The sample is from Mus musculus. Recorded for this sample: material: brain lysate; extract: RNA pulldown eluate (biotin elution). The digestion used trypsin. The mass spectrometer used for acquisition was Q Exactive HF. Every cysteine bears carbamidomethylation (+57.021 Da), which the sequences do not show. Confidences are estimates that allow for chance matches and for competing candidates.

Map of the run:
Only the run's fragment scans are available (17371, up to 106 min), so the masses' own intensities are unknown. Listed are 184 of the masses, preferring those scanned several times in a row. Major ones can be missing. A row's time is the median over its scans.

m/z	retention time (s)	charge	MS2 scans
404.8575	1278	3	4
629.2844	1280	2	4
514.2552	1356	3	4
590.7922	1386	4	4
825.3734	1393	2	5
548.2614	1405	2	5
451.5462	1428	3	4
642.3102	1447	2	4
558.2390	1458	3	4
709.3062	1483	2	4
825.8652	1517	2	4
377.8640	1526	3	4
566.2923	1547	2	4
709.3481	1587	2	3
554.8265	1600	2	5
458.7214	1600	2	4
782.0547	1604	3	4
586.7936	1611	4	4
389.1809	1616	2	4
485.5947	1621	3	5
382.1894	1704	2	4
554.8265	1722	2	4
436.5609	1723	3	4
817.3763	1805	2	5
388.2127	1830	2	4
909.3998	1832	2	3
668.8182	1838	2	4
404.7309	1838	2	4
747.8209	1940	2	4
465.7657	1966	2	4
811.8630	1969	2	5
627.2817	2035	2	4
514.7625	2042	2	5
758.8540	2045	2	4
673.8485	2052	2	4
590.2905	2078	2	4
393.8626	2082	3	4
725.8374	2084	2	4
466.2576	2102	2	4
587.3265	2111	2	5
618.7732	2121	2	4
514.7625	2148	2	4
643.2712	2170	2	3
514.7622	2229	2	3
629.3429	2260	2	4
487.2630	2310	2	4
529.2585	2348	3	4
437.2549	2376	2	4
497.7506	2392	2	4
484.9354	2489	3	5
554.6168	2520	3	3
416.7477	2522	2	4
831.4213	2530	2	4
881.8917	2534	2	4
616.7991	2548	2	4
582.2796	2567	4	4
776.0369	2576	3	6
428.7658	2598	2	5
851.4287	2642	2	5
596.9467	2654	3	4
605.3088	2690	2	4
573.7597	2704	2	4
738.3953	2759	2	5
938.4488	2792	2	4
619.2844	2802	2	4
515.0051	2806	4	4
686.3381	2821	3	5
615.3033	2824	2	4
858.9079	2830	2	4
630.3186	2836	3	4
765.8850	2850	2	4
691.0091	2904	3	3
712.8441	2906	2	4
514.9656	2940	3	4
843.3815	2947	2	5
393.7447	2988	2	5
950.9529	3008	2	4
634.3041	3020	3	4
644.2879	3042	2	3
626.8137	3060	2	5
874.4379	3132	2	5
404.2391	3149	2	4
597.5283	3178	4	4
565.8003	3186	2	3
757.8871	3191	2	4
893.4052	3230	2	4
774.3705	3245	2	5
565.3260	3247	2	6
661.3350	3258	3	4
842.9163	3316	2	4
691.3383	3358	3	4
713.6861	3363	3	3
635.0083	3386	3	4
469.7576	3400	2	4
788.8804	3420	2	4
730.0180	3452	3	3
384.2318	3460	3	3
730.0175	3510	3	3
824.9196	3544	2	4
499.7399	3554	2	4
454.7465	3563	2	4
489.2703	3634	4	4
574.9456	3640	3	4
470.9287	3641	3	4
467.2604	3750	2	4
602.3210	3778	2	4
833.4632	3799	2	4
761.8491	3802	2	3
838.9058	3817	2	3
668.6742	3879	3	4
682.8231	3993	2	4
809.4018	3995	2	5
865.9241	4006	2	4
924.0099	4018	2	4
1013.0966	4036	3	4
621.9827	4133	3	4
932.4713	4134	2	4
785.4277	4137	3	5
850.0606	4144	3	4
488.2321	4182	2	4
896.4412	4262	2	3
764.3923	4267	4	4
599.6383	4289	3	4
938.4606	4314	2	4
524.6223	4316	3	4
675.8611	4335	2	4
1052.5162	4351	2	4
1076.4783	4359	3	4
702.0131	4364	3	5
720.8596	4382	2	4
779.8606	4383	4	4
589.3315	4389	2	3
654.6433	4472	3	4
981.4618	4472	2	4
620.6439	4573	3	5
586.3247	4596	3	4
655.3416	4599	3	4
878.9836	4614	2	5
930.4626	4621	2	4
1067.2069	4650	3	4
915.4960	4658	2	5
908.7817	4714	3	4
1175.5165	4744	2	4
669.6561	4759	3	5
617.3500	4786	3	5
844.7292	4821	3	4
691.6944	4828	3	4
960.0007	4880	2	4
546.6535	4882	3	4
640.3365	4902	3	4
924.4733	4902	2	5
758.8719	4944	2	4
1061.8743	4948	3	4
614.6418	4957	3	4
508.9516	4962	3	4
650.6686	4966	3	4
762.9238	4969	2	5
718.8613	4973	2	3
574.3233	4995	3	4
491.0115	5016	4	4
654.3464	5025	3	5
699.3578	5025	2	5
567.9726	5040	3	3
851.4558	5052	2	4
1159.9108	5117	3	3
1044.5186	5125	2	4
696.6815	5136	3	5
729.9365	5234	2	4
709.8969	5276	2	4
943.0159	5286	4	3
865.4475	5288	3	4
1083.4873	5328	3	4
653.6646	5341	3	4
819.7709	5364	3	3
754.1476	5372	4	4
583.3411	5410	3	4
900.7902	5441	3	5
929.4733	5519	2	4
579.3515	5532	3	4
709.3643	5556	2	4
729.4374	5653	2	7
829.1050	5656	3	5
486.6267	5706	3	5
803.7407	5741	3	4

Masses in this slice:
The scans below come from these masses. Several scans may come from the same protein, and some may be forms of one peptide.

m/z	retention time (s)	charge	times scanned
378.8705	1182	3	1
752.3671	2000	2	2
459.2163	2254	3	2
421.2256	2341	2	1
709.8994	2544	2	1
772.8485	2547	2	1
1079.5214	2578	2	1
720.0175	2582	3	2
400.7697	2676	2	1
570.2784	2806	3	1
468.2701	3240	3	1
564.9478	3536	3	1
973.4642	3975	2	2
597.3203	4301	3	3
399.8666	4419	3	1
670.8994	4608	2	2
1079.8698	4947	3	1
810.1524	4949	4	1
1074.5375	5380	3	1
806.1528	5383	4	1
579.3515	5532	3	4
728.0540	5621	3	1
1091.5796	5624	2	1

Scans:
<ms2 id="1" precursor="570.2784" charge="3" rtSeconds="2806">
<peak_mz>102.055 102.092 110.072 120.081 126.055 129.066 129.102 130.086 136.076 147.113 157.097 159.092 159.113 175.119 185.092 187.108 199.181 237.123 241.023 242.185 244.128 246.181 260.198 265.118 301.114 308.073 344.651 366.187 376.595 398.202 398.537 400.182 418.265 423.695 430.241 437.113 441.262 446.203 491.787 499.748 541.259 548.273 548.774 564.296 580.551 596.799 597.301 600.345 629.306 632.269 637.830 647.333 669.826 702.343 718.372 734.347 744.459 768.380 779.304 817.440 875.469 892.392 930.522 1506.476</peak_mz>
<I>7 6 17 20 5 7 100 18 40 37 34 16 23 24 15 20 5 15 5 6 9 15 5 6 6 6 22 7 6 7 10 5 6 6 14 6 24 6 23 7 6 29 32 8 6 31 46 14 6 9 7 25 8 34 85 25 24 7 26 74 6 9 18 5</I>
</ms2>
Matches:
1) VSGVECM[+15.9949]IVANDATVK, probability 0.99
From: Methylcrotonoyl-CoA carboxylase beta chain, mitochondrial (Mccc2, Q3ULD5)
Annotated peaks: 147.113 y1+, 246.181 y2+, 418.265 y4+, 647.333 y6+, 718.372 y7+, 817.440 y8+, 930.522 y9+, 187.108 b2+, 244.128 b3+, 632.269 b6+, 779.304 b7+, 892.392 b8+, 129.102 y1-H2O+, 130.086 y1-NH3+, 159.113 a2+, 301.114 int AND, 400.182 int VAND, 437.113 int ECM[+15.9949], 102.055 imm E

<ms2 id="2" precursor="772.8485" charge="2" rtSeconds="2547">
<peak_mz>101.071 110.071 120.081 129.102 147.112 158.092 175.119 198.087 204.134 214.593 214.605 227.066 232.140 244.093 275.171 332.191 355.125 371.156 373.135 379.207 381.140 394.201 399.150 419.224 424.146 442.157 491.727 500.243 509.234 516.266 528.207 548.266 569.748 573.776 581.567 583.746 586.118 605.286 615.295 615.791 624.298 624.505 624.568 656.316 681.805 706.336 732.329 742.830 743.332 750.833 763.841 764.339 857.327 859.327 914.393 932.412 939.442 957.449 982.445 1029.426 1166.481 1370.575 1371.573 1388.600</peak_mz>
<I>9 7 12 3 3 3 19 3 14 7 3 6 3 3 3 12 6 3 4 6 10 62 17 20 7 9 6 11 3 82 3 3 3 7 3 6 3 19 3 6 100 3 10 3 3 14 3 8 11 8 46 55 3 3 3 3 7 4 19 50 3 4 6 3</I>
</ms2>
Matches:
1) [-17.0265]-QADTFPDRDHFGR, probability 0.99
From: Methylcrotonoyl-CoA carboxylase beta chain, mitochondrial (Mccc2, Q3ULD5)
Annotated peaks: 175.119 y1+, 232.140 y2+, 379.207 y3+, 516.266 y4+, 394.201 y6++, 500.243 y8++, 573.776 y9++, 624.298 y10++, 681.805 y11++, 399.150 b4+, 914.393 b8+, 1029.426 b9+, 1166.481 b10+, 583.746 b10++, 1370.575 b12+, 158.092 y1-NH3+, 982.445 y8-NH3+, 491.727 y8-NH3++, 615.295 y10-H2O++, 615.791 y10-NH3++, 381.140 b4-H2O+, 528.207 b5-H2O+, 371.156 a4+, 763.841 parent-H2O++, 764.339 parent-NH3++, 101.071 imm Q, 110.071 imm H, 120.081 imm F

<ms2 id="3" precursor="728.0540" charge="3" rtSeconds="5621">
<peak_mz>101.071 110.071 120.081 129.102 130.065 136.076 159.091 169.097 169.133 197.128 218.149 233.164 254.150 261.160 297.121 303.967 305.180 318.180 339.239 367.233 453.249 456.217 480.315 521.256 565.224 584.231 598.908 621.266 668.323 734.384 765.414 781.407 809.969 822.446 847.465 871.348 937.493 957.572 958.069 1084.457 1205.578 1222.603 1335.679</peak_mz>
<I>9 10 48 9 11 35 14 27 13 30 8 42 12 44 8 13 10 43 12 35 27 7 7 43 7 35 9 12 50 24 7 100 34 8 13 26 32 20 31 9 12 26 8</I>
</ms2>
Matches:
1) IFGYPVGIIGNNGVLFSESAK, probability 0.99
From: Methylcrotonoyl-CoA carboxylase beta chain, mitochondrial (Mccc2, Q3ULD5)
Annotated peaks: 218.149 y2+, 305.180 y3+, 521.256 y5+, 668.323 y6+, 781.407 y7+, 937.493 y9+, 1222.603 y12+, 1335.679 y13+, 261.160 b2+, 318.180 b3+, 734.384 b7+, 847.465 b8+, 129.102 y1-H2O+, 1205.578 y12-NH3+, 233.164 a2+, 169.133 int PV-CO, 197.128 int PV, 254.150 int PVG, 367.233 int PVGI, 480.315 int PVGII, 120.081 imm F, 136.076 imm Y

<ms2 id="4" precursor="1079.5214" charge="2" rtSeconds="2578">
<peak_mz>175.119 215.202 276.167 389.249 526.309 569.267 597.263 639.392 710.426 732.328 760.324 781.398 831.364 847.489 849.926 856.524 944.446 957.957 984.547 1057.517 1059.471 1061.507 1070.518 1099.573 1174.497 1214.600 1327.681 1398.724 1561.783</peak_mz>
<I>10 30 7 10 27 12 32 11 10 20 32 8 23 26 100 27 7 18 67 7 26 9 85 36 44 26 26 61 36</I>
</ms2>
Matches:
1) SGVTDHYALDDHHALHLTR, probability 0.99
From: Methylcrotonoyl-CoA carboxylase beta chain, mitochondrial (Mccc2, Q3ULD5)
Annotated peaks: 175.119 y1+, 276.167 y2+, 389.249 y3+, 526.309 y4+, 639.392 y5+, 710.426 y6+, 847.489 y7+, 984.547 y8+, 1099.573 y9+, 1214.600 y10+, 1327.681 y11+, 1398.724 y12+, 1561.783 y13+, 781.398 y13++, 849.926 y14++, 957.957 y16++, 597.263 b6+, 760.324 b7+, 831.364 b8+, 944.446 b9+, 1059.471 b10+, 1174.497 b11+, 569.267 a6+, 732.328 a7+, 1070.518 parent-H2O++

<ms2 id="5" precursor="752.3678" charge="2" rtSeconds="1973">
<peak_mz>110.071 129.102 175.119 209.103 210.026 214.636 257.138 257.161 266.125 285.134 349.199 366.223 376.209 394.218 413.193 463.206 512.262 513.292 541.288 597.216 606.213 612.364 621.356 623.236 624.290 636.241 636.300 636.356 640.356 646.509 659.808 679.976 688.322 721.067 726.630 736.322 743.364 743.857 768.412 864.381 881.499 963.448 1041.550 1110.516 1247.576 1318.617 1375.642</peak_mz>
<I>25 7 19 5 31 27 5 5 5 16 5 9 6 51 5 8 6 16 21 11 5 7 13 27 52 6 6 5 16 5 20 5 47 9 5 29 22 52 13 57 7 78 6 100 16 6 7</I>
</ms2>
Matches:
1) KGAHFVQLCCQR, probability 0.99
From: Methylcrotonoyl-CoA carboxylase beta chain, mitochondrial (Mccc2, Q3ULD5)
Annotated peaks: 175.119 y1+, 463.206 y3+, 623.236 y4+, 736.322 y5+, 864.381 y6+, 963.448 y7+, 1110.516 y8+, 1247.576 y9+, 624.290 y9++, 1318.617 y10+, 659.808 y10++, 1375.642 y11+, 688.322 y11++, 257.161 b3+, 394.218 b4+, 541.288 b5+, 640.356 b6+, 768.412 b7+, 881.499 b8+, 606.213 y4-NH3+, 376.209 b4-H2O+, 512.262 b9-H2O++, 366.223 a4+, 513.292 a5+, 612.364 a6+, 743.364 parent-H2O++, 743.857 parent-NH3++, 209.103 int AH, 257.138 int HF-CO, 266.125 int GAH, 285.134 int HF, 413.193 int GAHF, 110.071 imm H

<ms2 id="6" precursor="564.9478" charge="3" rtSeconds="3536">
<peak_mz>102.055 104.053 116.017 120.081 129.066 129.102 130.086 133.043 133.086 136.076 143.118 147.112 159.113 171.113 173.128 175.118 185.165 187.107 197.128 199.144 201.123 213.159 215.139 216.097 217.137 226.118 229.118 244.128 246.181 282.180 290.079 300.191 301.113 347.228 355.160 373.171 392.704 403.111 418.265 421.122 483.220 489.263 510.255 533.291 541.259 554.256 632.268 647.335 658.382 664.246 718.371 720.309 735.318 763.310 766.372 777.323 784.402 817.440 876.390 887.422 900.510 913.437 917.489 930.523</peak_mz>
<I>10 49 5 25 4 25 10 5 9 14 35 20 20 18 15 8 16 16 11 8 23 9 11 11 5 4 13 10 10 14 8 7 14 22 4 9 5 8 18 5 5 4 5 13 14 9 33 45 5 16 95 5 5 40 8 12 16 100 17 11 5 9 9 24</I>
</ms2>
Against scan 1, this peptide measures about 15.99 Da lighter. Shared peaks include that scan's b6+, y1+, y2+, y4+, y6+, y7+, y8+ and y9+. Shifted by that mass: that scan's b7+ to 763.310, b8+ to 876.390.
Matches:
1) VSGVECMIVANDATVK, probability 0.99
From: Methylcrotonoyl-CoA carboxylase beta chain, mitochondrial (Mccc2, Q3ULD5)
Annotated peaks: 147.112 y1+, 246.181 y2+, 347.228 y3+, 418.265 y4+, 533.291 y5+, 647.335 y6+, 718.371 y7+, 817.440 y8+, 930.523 y9+, 187.107 b2+, 244.128 b3+, 632.268 b6+, 763.310 b7+, 876.390 b8+, 129.102 y1-H2O+, 130.086 y1-NH3+, 201.123 y4-NH3++, 226.118 b3-H2O+, 159.113 a2+, 735.318 a7+, 143.118 int VA-CO, 171.113 int VA, 185.165 int IV-CO, 213.159 int IV, 229.118 int VE, 290.079 int EC, 301.113 int AND, 373.171 int SGVE, 403.111 int ECM-H2O, 421.122 int ECM, 102.055 imm E, 104.053 imm M, 133.043 imm C(cam)

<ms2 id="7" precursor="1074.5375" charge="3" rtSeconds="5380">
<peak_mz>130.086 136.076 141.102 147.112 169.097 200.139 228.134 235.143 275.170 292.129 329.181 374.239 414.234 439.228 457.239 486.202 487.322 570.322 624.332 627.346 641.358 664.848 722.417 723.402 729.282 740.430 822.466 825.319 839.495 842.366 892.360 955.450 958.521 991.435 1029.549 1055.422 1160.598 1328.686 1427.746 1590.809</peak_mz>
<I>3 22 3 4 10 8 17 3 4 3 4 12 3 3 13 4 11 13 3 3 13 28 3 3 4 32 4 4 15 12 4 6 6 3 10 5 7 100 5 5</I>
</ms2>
Matches:
1) NITQIAVVMGSCTAGGAYVPAMADENIIVQK, probability 0.99
From: Methylcrotonoyl-CoA carboxylase beta chain, mitochondrial (Mccc2, Q3ULD5)
Annotated peaks: 147.112 y1+, 275.170 y2+, 374.239 y3+, 487.322 y4+, 958.521 y8+, 1029.549 y9+, 1160.598 y10+, 1328.686 y12+, 664.848 y12++, 1427.746 y13+, 1590.809 y14+, 228.134 b2+, 329.181 b3+, 457.239 b4+, 570.322 b5+, 641.358 b6+, 740.430 b7+, 839.495 b8+, 130.086 y1-NH3+, 439.228 b4-H2O+, 624.332 b6-NH3+, 722.417 b7-H2O+, 723.402 b7-NH3+, 822.466 b8-NH3+, 200.139 a2+, 141.102 int PA-CO, 169.097 int PA, 292.129 int GAY, 414.234 int TQIA, 486.202 int PAMAD, 136.076 imm Y

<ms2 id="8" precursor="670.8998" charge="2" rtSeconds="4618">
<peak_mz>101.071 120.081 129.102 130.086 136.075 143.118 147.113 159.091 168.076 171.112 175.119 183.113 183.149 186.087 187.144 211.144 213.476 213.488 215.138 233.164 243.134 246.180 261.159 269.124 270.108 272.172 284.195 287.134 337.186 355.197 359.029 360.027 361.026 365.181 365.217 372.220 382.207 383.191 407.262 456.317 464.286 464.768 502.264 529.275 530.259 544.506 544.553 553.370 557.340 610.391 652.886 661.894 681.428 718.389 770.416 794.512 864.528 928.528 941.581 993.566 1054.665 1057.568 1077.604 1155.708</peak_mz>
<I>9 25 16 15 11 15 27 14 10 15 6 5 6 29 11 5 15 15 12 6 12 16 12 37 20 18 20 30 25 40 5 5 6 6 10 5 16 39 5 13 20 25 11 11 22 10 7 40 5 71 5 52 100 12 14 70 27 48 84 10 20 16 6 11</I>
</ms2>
Matches:
1) QGTIFLAGPPLVK, probability 0.99
From: Methylcrotonoyl-CoA carboxylase beta chain, mitochondrial (Mccc2, Q3ULD5)
Annotated peaks: 147.113 y1+, 246.180 y2+, 456.317 y4+, 553.370 y5+, 610.391 y6+, 681.428 y7+, 794.512 y8+, 941.581 y9+, 1054.665 y10+, 1155.708 y11+, 186.087 b2+, 287.134 b3+, 129.102 y1-H2O+, 130.086 y1-NH3+, 168.076 b2-H2O+, 269.124 b3-H2O+, 270.108 b3-NH3+, 382.207 b4-H2O+, 383.191 b4-NH3+, 529.275 b5-H2O+, 530.259 b5-NH3+, 770.416 b8-H2O+, 1077.604 b11-H2O+, 101.071 a1+, 661.894 parent-H2O++, 183.149 int PL-CO, 187.144 int TI-CO, 211.144 int PL, 215.138 int TI, 233.164 int IF-CO, 261.159 int IF, 365.217 int GPPL, 407.262 int PPLV, 120.081 imm F

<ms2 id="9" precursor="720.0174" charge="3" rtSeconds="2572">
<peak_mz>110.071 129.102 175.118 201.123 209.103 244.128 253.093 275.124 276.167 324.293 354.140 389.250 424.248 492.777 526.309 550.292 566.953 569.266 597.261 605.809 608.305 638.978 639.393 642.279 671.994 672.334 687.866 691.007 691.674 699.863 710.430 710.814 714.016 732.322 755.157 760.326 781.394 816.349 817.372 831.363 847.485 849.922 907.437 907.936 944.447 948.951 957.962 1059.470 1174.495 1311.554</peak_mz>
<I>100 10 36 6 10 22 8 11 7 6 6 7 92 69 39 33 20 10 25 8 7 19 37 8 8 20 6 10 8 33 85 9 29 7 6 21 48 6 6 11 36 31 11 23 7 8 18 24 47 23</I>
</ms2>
The same neutral mass as scan 4, at another charge and at about the same time. Recurring here: scan 4's y3+, y4+, y5+, y6+, y7+, y13++, y14++ and y16++.
Matches:
1) SGVTDHYALDDHHALHLTR, probability 0.99
From: Methylcrotonoyl-CoA carboxylase beta chain, mitochondrial (Mccc2, Q3ULD5)
Annotated peaks: 175.118 y1+, 276.167 y2+, 389.250 y3+, 526.309 y4+, 639.393 y5+, 710.430 y6+, 847.485 y7+, 424.248 y7++, 492.777 y8++, 550.292 y9++, 699.863 y12++, 781.394 y13++, 849.922 y14++, 907.437 y15++, 957.962 y16++, 638.978 y16+++, 691.007 y18+++, 244.128 b3+, 597.261 b6+, 760.326 b7+, 831.363 b8+, 944.447 b9+, 1059.470 b10+, 1174.495 b11+, 1311.554 b12+, 948.951 y16-H2O++, 569.266 a6+, 714.016 parent-H2O+++, 201.123 int VT, 209.103 int HA, 253.093 int DH, 275.124 int HH, 354.140 int TDH, 110.071 imm H

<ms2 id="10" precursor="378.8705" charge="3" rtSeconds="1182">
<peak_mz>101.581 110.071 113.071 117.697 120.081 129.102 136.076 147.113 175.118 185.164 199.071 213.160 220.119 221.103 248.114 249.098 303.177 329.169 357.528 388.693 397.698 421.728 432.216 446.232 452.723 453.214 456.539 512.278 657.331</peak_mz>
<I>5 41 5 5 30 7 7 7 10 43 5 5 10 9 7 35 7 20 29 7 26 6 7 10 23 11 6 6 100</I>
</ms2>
Matches:
1) LVQHPQEGAR, probability 0.99
From: Protein phosphatase Slingshot homolog 1 (Ssh1, Q76I79)
Annotated peaks: 175.118 y1+, 303.177 y3+, 432.216 y4+, 657.331 y6+, 329.169 y6++, 397.698 y7++, 213.160 b2+, 388.693 y7-H2O++, 452.723 y8-H2O++, 453.214 y8-NH3++, 185.164 a2+, 110.071 imm H

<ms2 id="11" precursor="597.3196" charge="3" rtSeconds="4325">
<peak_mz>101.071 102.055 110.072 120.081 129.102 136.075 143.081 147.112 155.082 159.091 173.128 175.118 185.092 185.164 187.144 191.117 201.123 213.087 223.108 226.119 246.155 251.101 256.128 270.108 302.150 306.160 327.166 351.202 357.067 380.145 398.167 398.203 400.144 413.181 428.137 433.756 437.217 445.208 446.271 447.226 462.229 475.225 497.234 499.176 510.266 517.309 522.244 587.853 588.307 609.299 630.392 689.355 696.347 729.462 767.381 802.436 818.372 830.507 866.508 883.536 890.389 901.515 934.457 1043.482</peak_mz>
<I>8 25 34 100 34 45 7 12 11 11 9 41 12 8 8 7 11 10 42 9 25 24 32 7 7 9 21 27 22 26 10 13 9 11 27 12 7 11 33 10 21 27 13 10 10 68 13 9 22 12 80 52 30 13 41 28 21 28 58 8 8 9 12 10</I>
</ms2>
Matches:
1) ISVM[+15.9949]GGEQAATVLATVAR, probability 0.99
From: Methylcrotonoyl-CoA carboxylase beta chain, mitochondrial (Mccc2, Q3ULD5)
Annotated peaks: 175.118 y1+, 246.155 y2+, 446.271 y4+, 517.309 y5+, 630.392 y6+, 729.462 y7+, 830.507 y8+, 201.123 b2+, 447.226 b4+, 818.372 b8+, 883.536 y9-H2O+, 1043.482 b11-H2O+, 173.128 a2+, 101.071 imm Q, 102.055 imm E

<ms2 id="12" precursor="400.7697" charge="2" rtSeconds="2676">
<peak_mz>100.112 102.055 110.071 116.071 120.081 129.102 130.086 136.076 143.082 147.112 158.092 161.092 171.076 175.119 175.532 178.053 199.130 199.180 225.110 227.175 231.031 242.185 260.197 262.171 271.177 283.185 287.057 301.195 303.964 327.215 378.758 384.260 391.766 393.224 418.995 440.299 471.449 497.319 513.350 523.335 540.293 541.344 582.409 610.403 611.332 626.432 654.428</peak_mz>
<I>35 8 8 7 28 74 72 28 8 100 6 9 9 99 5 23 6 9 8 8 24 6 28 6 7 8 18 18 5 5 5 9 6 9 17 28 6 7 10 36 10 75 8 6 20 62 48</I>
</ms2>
Matches: unknown

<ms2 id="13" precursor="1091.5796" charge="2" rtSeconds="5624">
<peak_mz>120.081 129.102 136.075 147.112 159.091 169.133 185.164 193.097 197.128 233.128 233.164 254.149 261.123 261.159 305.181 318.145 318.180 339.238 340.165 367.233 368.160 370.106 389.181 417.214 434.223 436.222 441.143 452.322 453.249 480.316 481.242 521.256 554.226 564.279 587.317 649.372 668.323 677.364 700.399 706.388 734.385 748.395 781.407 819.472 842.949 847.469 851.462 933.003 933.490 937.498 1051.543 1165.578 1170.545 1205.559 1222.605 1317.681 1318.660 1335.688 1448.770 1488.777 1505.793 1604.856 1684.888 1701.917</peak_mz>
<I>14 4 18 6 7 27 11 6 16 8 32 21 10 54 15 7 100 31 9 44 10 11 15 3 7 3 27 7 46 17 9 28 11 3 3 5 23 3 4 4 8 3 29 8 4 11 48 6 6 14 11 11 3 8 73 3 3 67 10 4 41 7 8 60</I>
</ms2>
The same neutral mass as scan 3, in a different charge state and at about the same time. Recurring here: that scan's b8+, y3+, y5+, y6+, y7+, y9+, y12+ and y13+.
Matches:
1) IFGYPVGIIGNNGVLFSESAK, probability 0.99
From: Methylcrotonoyl-CoA carboxylase beta chain, mitochondrial (Mccc2, Q3ULD5)
Annotated peaks: 147.112 y1+, 305.181 y3+, 434.223 y4+, 521.256 y5+, 668.323 y6+, 781.407 y7+, 937.498 y9+, 1051.543 y10+, 1165.578 y11+, 1222.605 y12+, 1335.688 y13+, 1448.770 y14+, 1505.793 y15+, 1604.856 y16+, 1701.917 y17+, 851.462 y17++, 261.159 b2+, 318.180 b3+, 481.242 b4+, 677.364 b6+, 734.385 b7+, 847.469 b8+, 129.102 y1-H2O+, 1317.681 y13-H2O+, 1318.660 y13-NH3+, 1488.777 y15-NH3+, 1684.888 y17-NH3+, 842.949 y17-NH3++, 233.164 a2+, 453.249 a4+, 649.372 a6+, 706.388 a7+, 819.472 a8+, 169.133 int PV-CO, 197.128 int PV, 233.128 int YP-CO, 254.149 int PVG, 261.123 int YP, 318.145 int GYP, 367.233 int PVGI, 368.160 int FGY, 417.214 int GYPV, 480.316 int PVGII, 120.081 imm F, 136.075 imm Y

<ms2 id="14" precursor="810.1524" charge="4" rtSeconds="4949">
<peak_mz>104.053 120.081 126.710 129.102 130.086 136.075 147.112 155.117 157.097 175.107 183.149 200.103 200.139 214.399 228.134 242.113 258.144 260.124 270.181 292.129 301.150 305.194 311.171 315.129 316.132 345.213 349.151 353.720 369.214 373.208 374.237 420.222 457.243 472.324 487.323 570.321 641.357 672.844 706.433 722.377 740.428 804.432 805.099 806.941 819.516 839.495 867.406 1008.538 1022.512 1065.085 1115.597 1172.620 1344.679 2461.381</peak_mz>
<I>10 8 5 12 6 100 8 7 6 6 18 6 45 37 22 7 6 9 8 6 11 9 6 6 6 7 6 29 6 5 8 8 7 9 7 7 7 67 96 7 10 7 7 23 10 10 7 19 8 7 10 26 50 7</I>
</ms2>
Against scan 7, the neutral mass is about 15.99 Da heavier. Shared peaks include scan 7's b4+, b5+, b6+, b7+, b8+, y1+, y3+ and y4+. Shifted by that mass, divided by the ion's charge: scan 7's y12+ to 1344.679, y12++ to 672.844.
Matches:
1) NITQIAVVMGSCTAGGAYVPAM[+15.9949]ADENIIVQK, probability 0.90
From: Methylcrotonoyl-CoA carboxylase beta chain, mitochondrial (Mccc2, Q3ULD5)
Annotated peaks: 147.112 y1+, 374.237 y3+, 487.323 y4+, 1344.679 y12+, 672.844 y12++, 722.377 y13++, 228.134 b2+, 457.243 b4+, 570.321 b5+, 641.357 b6+, 740.428 b7+, 839.495 b8+, 129.102 y1-H2O+, 130.086 y1-NH3+, 258.144 y2-NH3+, 311.171 b3-H2O+, 200.139 a2+, 270.181 int AVV, 292.129 int GAY, 316.132 int PAM[+15.9949], 349.151 int GGAY, 104.053 imm M, 136.075 imm Y

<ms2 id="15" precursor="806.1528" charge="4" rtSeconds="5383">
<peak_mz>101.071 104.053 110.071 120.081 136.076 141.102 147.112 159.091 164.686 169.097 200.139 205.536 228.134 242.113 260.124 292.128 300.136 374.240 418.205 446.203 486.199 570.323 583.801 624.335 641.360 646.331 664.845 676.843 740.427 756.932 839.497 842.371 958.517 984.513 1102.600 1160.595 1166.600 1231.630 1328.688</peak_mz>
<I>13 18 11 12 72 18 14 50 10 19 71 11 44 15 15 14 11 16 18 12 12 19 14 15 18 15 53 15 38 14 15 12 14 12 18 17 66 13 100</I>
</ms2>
Same neutral mass as scan 7, in a different charge state and at about the same time. Recurring here: that scan's b7+, b8+, y1+, y3+, y8+, y10+, y12+ and y12++.
Matches:
1) NITQIAVVMGSCTAGGAYVPAMADENIIVQK, probability 0.90
From: Methylcrotonoyl-CoA carboxylase beta chain, mitochondrial (Mccc2, Q3ULD5)
Annotated peaks: 147.112 y1+, 374.240 y3+, 958.517 y8+, 1160.595 y10+, 1231.630 y11+, 1328.688 y12+, 664.845 y12++, 228.134 b2+, 570.323 b5+, 641.360 b6+, 740.427 b7+, 839.497 b8+, 624.335 b6-NH3+, 200.139 a2+, 141.102 int PA-CO, 169.097 int PA, 292.128 int GAY, 300.136 int PAM, 486.199 int PAMAD, 101.071 imm Q, 104.053 imm M, 136.076 imm Y
Probable co-eluting peptide: STAWPYFLPM[+15.9949]LNR, charge 2, m/z 806.40; its peaks: 260.124 b3+, 446.203 b4+, 646.331 y5+, 1166.600 y9+

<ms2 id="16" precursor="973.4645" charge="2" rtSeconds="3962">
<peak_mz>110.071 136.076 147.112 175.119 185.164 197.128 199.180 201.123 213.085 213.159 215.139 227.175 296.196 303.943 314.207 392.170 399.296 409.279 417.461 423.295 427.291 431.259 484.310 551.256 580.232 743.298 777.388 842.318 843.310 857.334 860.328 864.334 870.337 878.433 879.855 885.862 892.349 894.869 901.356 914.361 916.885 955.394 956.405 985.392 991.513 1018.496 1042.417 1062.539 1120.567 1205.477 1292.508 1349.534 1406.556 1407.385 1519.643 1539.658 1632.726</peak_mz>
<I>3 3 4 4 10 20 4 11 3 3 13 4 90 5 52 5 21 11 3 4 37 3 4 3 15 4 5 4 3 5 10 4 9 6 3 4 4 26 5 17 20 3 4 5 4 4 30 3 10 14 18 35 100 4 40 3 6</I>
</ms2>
Matches:
1) ITVIIGGSYGAGNYGMCGR, probability 0.99
From: Methylcrotonoyl-CoA carboxylase beta chain, mitochondrial (Mccc2, Q3ULD5)
Annotated peaks: 175.119 y1+, 392.170 y3+, 580.232 y5+, 743.298 y6+, 857.334 y7+, 914.361 y8+, 985.392 y9+, 1042.417 y10+, 1205.477 y11+, 1292.508 y12+, 1349.534 y13+, 1406.556 y14+, 1519.643 y15+, 1632.726 y16+, 215.139 b2+, 314.207 b3+, 427.291 b4+, 197.128 b2-H2O+, 296.196 b3-H2O+, 409.279 b4-H2O+, 399.296 a4+, 185.164 int VI-CO, 199.180 int II-CO, 201.123 int TV, 213.159 int VI, 227.175 int II, 136.076 imm Y

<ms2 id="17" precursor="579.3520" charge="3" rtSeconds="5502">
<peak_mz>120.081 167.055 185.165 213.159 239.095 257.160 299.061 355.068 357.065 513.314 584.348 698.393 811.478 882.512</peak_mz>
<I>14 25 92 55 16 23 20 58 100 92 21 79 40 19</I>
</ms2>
Matches:
1) LVLGLSLSAALNAPIQR, probability 0.90
From: Methylcrotonoyl-CoA carboxylase beta chain, mitochondrial (Mccc2, Q3ULD5)
Annotated peaks: 513.314 y4+, 257.160 y4++, 584.348 y5+, 698.393 y6+, 811.478 y7+, 882.512 y8+, 213.159 b2+, 185.165 a2+

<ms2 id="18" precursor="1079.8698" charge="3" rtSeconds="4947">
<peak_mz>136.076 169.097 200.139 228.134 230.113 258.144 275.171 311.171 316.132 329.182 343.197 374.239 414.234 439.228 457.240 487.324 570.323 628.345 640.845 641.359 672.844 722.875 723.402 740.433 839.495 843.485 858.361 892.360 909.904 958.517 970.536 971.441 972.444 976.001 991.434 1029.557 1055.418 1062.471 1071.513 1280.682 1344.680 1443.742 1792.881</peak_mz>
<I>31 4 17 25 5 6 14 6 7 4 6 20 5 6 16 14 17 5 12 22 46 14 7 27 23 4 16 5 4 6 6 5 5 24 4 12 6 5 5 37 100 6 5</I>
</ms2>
Same neutral mass as scan 14, at another charge and at about the same time. Recurring here: that scan's b5+, b6+, b7+, b8+, y3+, y4+, y12+ and y12++.
Matches:
1) NITQIAVVMGSCTAGGAYVPAM[+15.9949]ADENIIVQK, probability 0.99
From: Methylcrotonoyl-CoA carboxylase beta chain, mitochondrial (Mccc2, Q3ULD5)
Annotated peaks: 275.171 y2+, 374.239 y3+, 487.324 y4+, 843.485 y7+, 958.517 y8+, 1029.557 y9+, 1344.680 y12+, 672.844 y12++, 1443.742 y13+, 228.134 b2+, 329.182 b3+, 457.240 b4+, 570.323 b5+, 641.359 b6+, 740.433 b7+, 839.495 b8+, 970.536 b9+, 258.144 y2-NH3+, 1280.682 y12-CH4SO+, 640.845 y12-CH4SO++, 311.171 b3-H2O+, 439.228 b4-H2O+, 723.402 b7-NH3+, 200.139 a2+, 169.097 int PA, 230.113 int TQ, 316.132 int PAM[+15.9949], 343.197 int ITQ, 414.234 int TQIA, 136.076 imm Y

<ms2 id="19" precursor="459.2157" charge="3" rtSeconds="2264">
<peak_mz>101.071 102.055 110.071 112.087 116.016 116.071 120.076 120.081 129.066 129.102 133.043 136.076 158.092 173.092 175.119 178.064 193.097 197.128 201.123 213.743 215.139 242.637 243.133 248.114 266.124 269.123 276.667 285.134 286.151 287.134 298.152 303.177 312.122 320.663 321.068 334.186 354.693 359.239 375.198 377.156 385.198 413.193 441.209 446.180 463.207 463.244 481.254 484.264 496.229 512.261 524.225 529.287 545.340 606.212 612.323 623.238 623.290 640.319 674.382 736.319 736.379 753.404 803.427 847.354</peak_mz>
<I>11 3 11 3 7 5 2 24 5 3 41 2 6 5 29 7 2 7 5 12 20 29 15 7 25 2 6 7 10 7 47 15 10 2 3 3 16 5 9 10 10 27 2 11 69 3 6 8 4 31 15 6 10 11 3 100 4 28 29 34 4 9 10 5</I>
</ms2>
Compared with scan 5, the neutral mass is about 128.10 Da lighter. Recurring here: that scan's y1+, y3+, y4+ and y5+. Moved by the same mass: that scan's b3+ to 129.066 (b2+ here), b4+ to 266.124 (b3+ here), b5+ to 413.193 (b4+ here), b6+ to 512.261 (b5+ here), b7+ to 640.319 (b6+ here).
Matches:
1) GAHFVQLCCQR, probability 0.99
From: Methylcrotonoyl-CoA carboxylase beta chain, mitochondrial (Mccc2, Q3ULD5)
Annotated peaks: 175.119 y1+, 303.177 y2+, 463.207 y3+, 623.238 y4+, 312.122 y4++, 736.319 y5+, 129.066 b2+, 266.124 b3+, 413.193 b4+, 512.261 b5+, 640.319 b6+, 320.663 b6++, 753.404 b7+, 158.092 y1-NH3+, 286.151 y2-NH3+, 446.180 y3-NH3+, 606.212 y4-NH3+, 847.354 y6-NH3+, 248.114 b3-H2O+, 623.290 b6-NH3+, 736.379 b7-NH3+, 101.071 a2+, 385.198 a4+, 484.264 a5+, 612.323 a6+, 285.134 int HF, 321.068 int CC, 110.071 imm H, 112.087 imm R-NH3, 120.081 imm F, 133.043 imm C(cam)

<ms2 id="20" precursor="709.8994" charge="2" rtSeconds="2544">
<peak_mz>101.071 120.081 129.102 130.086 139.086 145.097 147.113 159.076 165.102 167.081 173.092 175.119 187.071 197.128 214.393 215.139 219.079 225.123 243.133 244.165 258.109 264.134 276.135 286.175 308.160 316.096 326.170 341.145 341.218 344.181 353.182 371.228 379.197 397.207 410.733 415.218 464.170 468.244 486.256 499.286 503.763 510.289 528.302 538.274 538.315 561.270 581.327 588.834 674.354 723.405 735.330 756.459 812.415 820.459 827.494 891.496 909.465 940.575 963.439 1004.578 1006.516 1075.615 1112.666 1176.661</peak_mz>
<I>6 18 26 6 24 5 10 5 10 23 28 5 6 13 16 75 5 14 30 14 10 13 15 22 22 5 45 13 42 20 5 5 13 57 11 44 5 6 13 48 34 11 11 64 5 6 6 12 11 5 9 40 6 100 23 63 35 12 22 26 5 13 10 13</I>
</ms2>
Matches:
1) EITALAPSTM[+15.9949]KIK, probability 0.99
From: Actin, cytoplasmic 2 (Actg1, P63260) (or a close relative)
Annotated peaks: 147.113 y1+, 723.405 y6+, 820.459 y7+, 410.733 y7++, 891.496 y8+, 1004.578 y9+, 1075.615 y10+, 538.315 y10++, 1176.661 y11+, 588.834 y11++, 243.133 b2+, 344.181 b3+, 415.218 b4+, 528.302 b5+, 129.102 y1-H2O+, 130.086 y1-NH3+, 756.459 y7-CH4SO+, 827.494 y8-CH4SO+, 940.575 y9-CH4SO+, 1112.666 y11-CH4SO+, 225.123 b2-H2O+, 326.170 b3-H2O+, 397.207 b4-H2O+, 510.289 b5-H2O+, 581.327 b6-H2O+, 215.139 a2+, 145.097 int TA-CO, 173.092 int TA, 276.135 int M[+15.9949]K, 286.175 int ITA, 561.270 int PSTM[+15.9949]K, 674.354 int PSTM[+15.9949]KI

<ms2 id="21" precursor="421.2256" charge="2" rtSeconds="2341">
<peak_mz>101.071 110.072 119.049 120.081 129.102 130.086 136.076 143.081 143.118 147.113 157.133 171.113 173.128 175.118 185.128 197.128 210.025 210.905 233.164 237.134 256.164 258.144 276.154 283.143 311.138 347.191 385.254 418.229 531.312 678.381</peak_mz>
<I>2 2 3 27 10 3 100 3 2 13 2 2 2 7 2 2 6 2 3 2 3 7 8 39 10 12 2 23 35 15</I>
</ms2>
Matches:
1) YFIAAEK, probability 0.99
From: Ferroxidase HEPHL1 (Hephl1, Q3V1H3)
Annotated peaks: 147.113 y1+, 276.154 y2+, 347.191 y3+, 418.229 y4+, 531.312 y5+, 678.381 y6+, 311.138 b2+, 129.102 y1-H2O+, 130.086 y1-NH3+, 258.144 y2-H2O+, 283.143 a2+, 143.081 int AA, 157.133 int IA-CO, 185.128 int IA, 256.164 int IAA, 120.081 imm F, 136.076 imm Y

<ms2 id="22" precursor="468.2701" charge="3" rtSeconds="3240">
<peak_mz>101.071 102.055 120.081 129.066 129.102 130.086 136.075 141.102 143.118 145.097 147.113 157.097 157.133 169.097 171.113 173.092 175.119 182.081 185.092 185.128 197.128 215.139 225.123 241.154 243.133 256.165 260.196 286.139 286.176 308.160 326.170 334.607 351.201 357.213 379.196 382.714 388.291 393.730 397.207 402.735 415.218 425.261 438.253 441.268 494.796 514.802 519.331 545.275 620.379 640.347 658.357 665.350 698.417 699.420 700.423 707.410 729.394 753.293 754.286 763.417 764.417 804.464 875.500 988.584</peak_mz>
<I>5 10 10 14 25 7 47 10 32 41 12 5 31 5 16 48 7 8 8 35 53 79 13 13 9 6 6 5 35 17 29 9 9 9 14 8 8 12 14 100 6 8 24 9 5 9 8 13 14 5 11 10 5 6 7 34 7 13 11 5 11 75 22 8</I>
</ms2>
Relative to scan 20, this peptide measures about 16.00 Da lighter. The peaks in common include that scan's b2+, b4+ and y1+. Moved by the same mass, divided by the ion's charge: scan 20's y6+ to 707.410, y7+ to 804.464, y7++ to 402.735, y8+ to 875.500, y9+ to 988.584.
Matches:
1) EITALAPSTMKIK, probability 0.99
From: Actin, cytoplasmic 2 (Actg1, P63260) (or a close relative)
Annotated peaks: 147.113 y1+, 260.196 y2+, 388.291 y3+, 519.331 y4+, 620.379 y5+, 707.410 y6+, 804.464 y7+, 402.735 y7++, 875.500 y8+, 438.253 y8++, 988.584 y9+, 494.796 y9++, 243.133 b2+, 415.218 b4+, 129.102 y1-H2O+, 130.086 y1-NH3+, 393.730 y7-H2O++, 225.123 b2-H2O+, 326.170 b3-H2O+, 397.207 b4-H2O+, 102.055 a1+, 215.139 a2+, 141.102 int AP-CO, 145.097 int TA-CO, 157.097 int PS-CO, 157.133 int AL-CO, 169.097 int AP, 173.092 int TA, 185.092 int PS, 185.128 int AL, 256.165 int ALA, 286.139 int PST, 286.176 int ITA, 357.213 int TALA, 545.275 int PSTMK, 658.357 int PSTMKI

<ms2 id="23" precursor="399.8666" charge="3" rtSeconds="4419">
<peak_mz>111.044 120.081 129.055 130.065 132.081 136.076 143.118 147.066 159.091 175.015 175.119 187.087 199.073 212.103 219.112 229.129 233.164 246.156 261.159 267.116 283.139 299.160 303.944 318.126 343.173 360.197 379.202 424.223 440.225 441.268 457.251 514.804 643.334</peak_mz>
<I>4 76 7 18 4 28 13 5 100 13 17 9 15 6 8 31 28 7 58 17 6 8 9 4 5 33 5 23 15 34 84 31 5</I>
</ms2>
Matches:
1) FLYMWPNAR, probability 0.99
From: Methylcrotonoyl-CoA carboxylase beta chain, mitochondrial (Mccc2, Q3ULD5)
Annotated peaks: 175.119 y1+, 246.156 y2+, 360.197 y3+, 457.251 y4+, 229.129 y4++, 643.334 y5+, 261.159 b2+, 424.223 b3+, 343.173 y3-NH3+, 440.225 y4-NH3+, 233.164 a2+, 212.103 int PN, 283.139 int PNA, 318.126 int MW, 120.081 imm F, 136.076 imm Y, 159.091 imm W

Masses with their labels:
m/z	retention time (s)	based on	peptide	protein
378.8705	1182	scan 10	LVQHPQEGAR	Ssh1
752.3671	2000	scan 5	KGAHFVQLCCQR	Mccc2
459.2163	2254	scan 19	GAHFVQLCCQR	Mccc2
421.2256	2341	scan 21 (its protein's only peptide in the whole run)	YFIAAEK	Hephl1 (rests on one peptide)
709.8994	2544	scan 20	EITALAPSTM[+15.9949]KIK	Actg1 (or a close relative)
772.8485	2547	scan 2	[-17.0265]-QADTFPDRDHFGR	Mccc2
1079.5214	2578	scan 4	SGVTDHYALDDHHALHLTR	Mccc2
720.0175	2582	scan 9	SGVTDHYALDDHHALHLTR	Mccc2
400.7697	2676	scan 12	unknown	-
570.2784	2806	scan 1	VSGVECM[+15.9949]IVANDATVK	Mccc2
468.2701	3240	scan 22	EITALAPSTMKIK	Actg1 (or a close relative)
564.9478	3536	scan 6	VSGVECMIVANDATVK	Mccc2
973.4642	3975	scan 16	ITVIIGGSYGAGNYGMCGR	Mccc2
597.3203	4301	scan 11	ISVM[+15.9949]GGEQAATVLATVAR	Mccc2
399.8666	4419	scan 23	FLYMWPNAR	Mccc2
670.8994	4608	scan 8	QGTIFLAGPPLVK	Mccc2
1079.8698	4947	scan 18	NITQIAVVMGSCTAGGAYVPAM[+15.9949]ADENIIVQK	Mccc2
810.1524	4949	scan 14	NITQIAVVMGSCTAGGAYVPAM[+15.9949]ADENIIVQK	Mccc2
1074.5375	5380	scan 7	NITQIAVVMGSCTAGGAYVPAMADENIIVQK	Mccc2
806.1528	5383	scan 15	NITQIAVVMGSCTAGGAYVPAMADENIIVQK	Mccc2
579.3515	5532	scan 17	LVLGLSLSAALNAPIQR	Mccc2
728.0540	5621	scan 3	IFGYPVGIIGNNGVLFSESAK	Mccc2
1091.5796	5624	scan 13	IFGYPVGIIGNNGVLFSESAK	Mccc2

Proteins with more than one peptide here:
- Scans 1, 2, 3, 4, 5, 6, 7, 8, 9, 11, 13, 14, 15, 16, 17, 18, 19 and 23: 12 peptides of Methylcrotonoyl-CoA carboxylase beta chain, mitochondrial (Mccc2, Q3ULD5). These scans cover residues 126-141, 181-193, 205-248, 270-288, 362-394, 437-455, 461-487 and 539-555 of its 563 residues.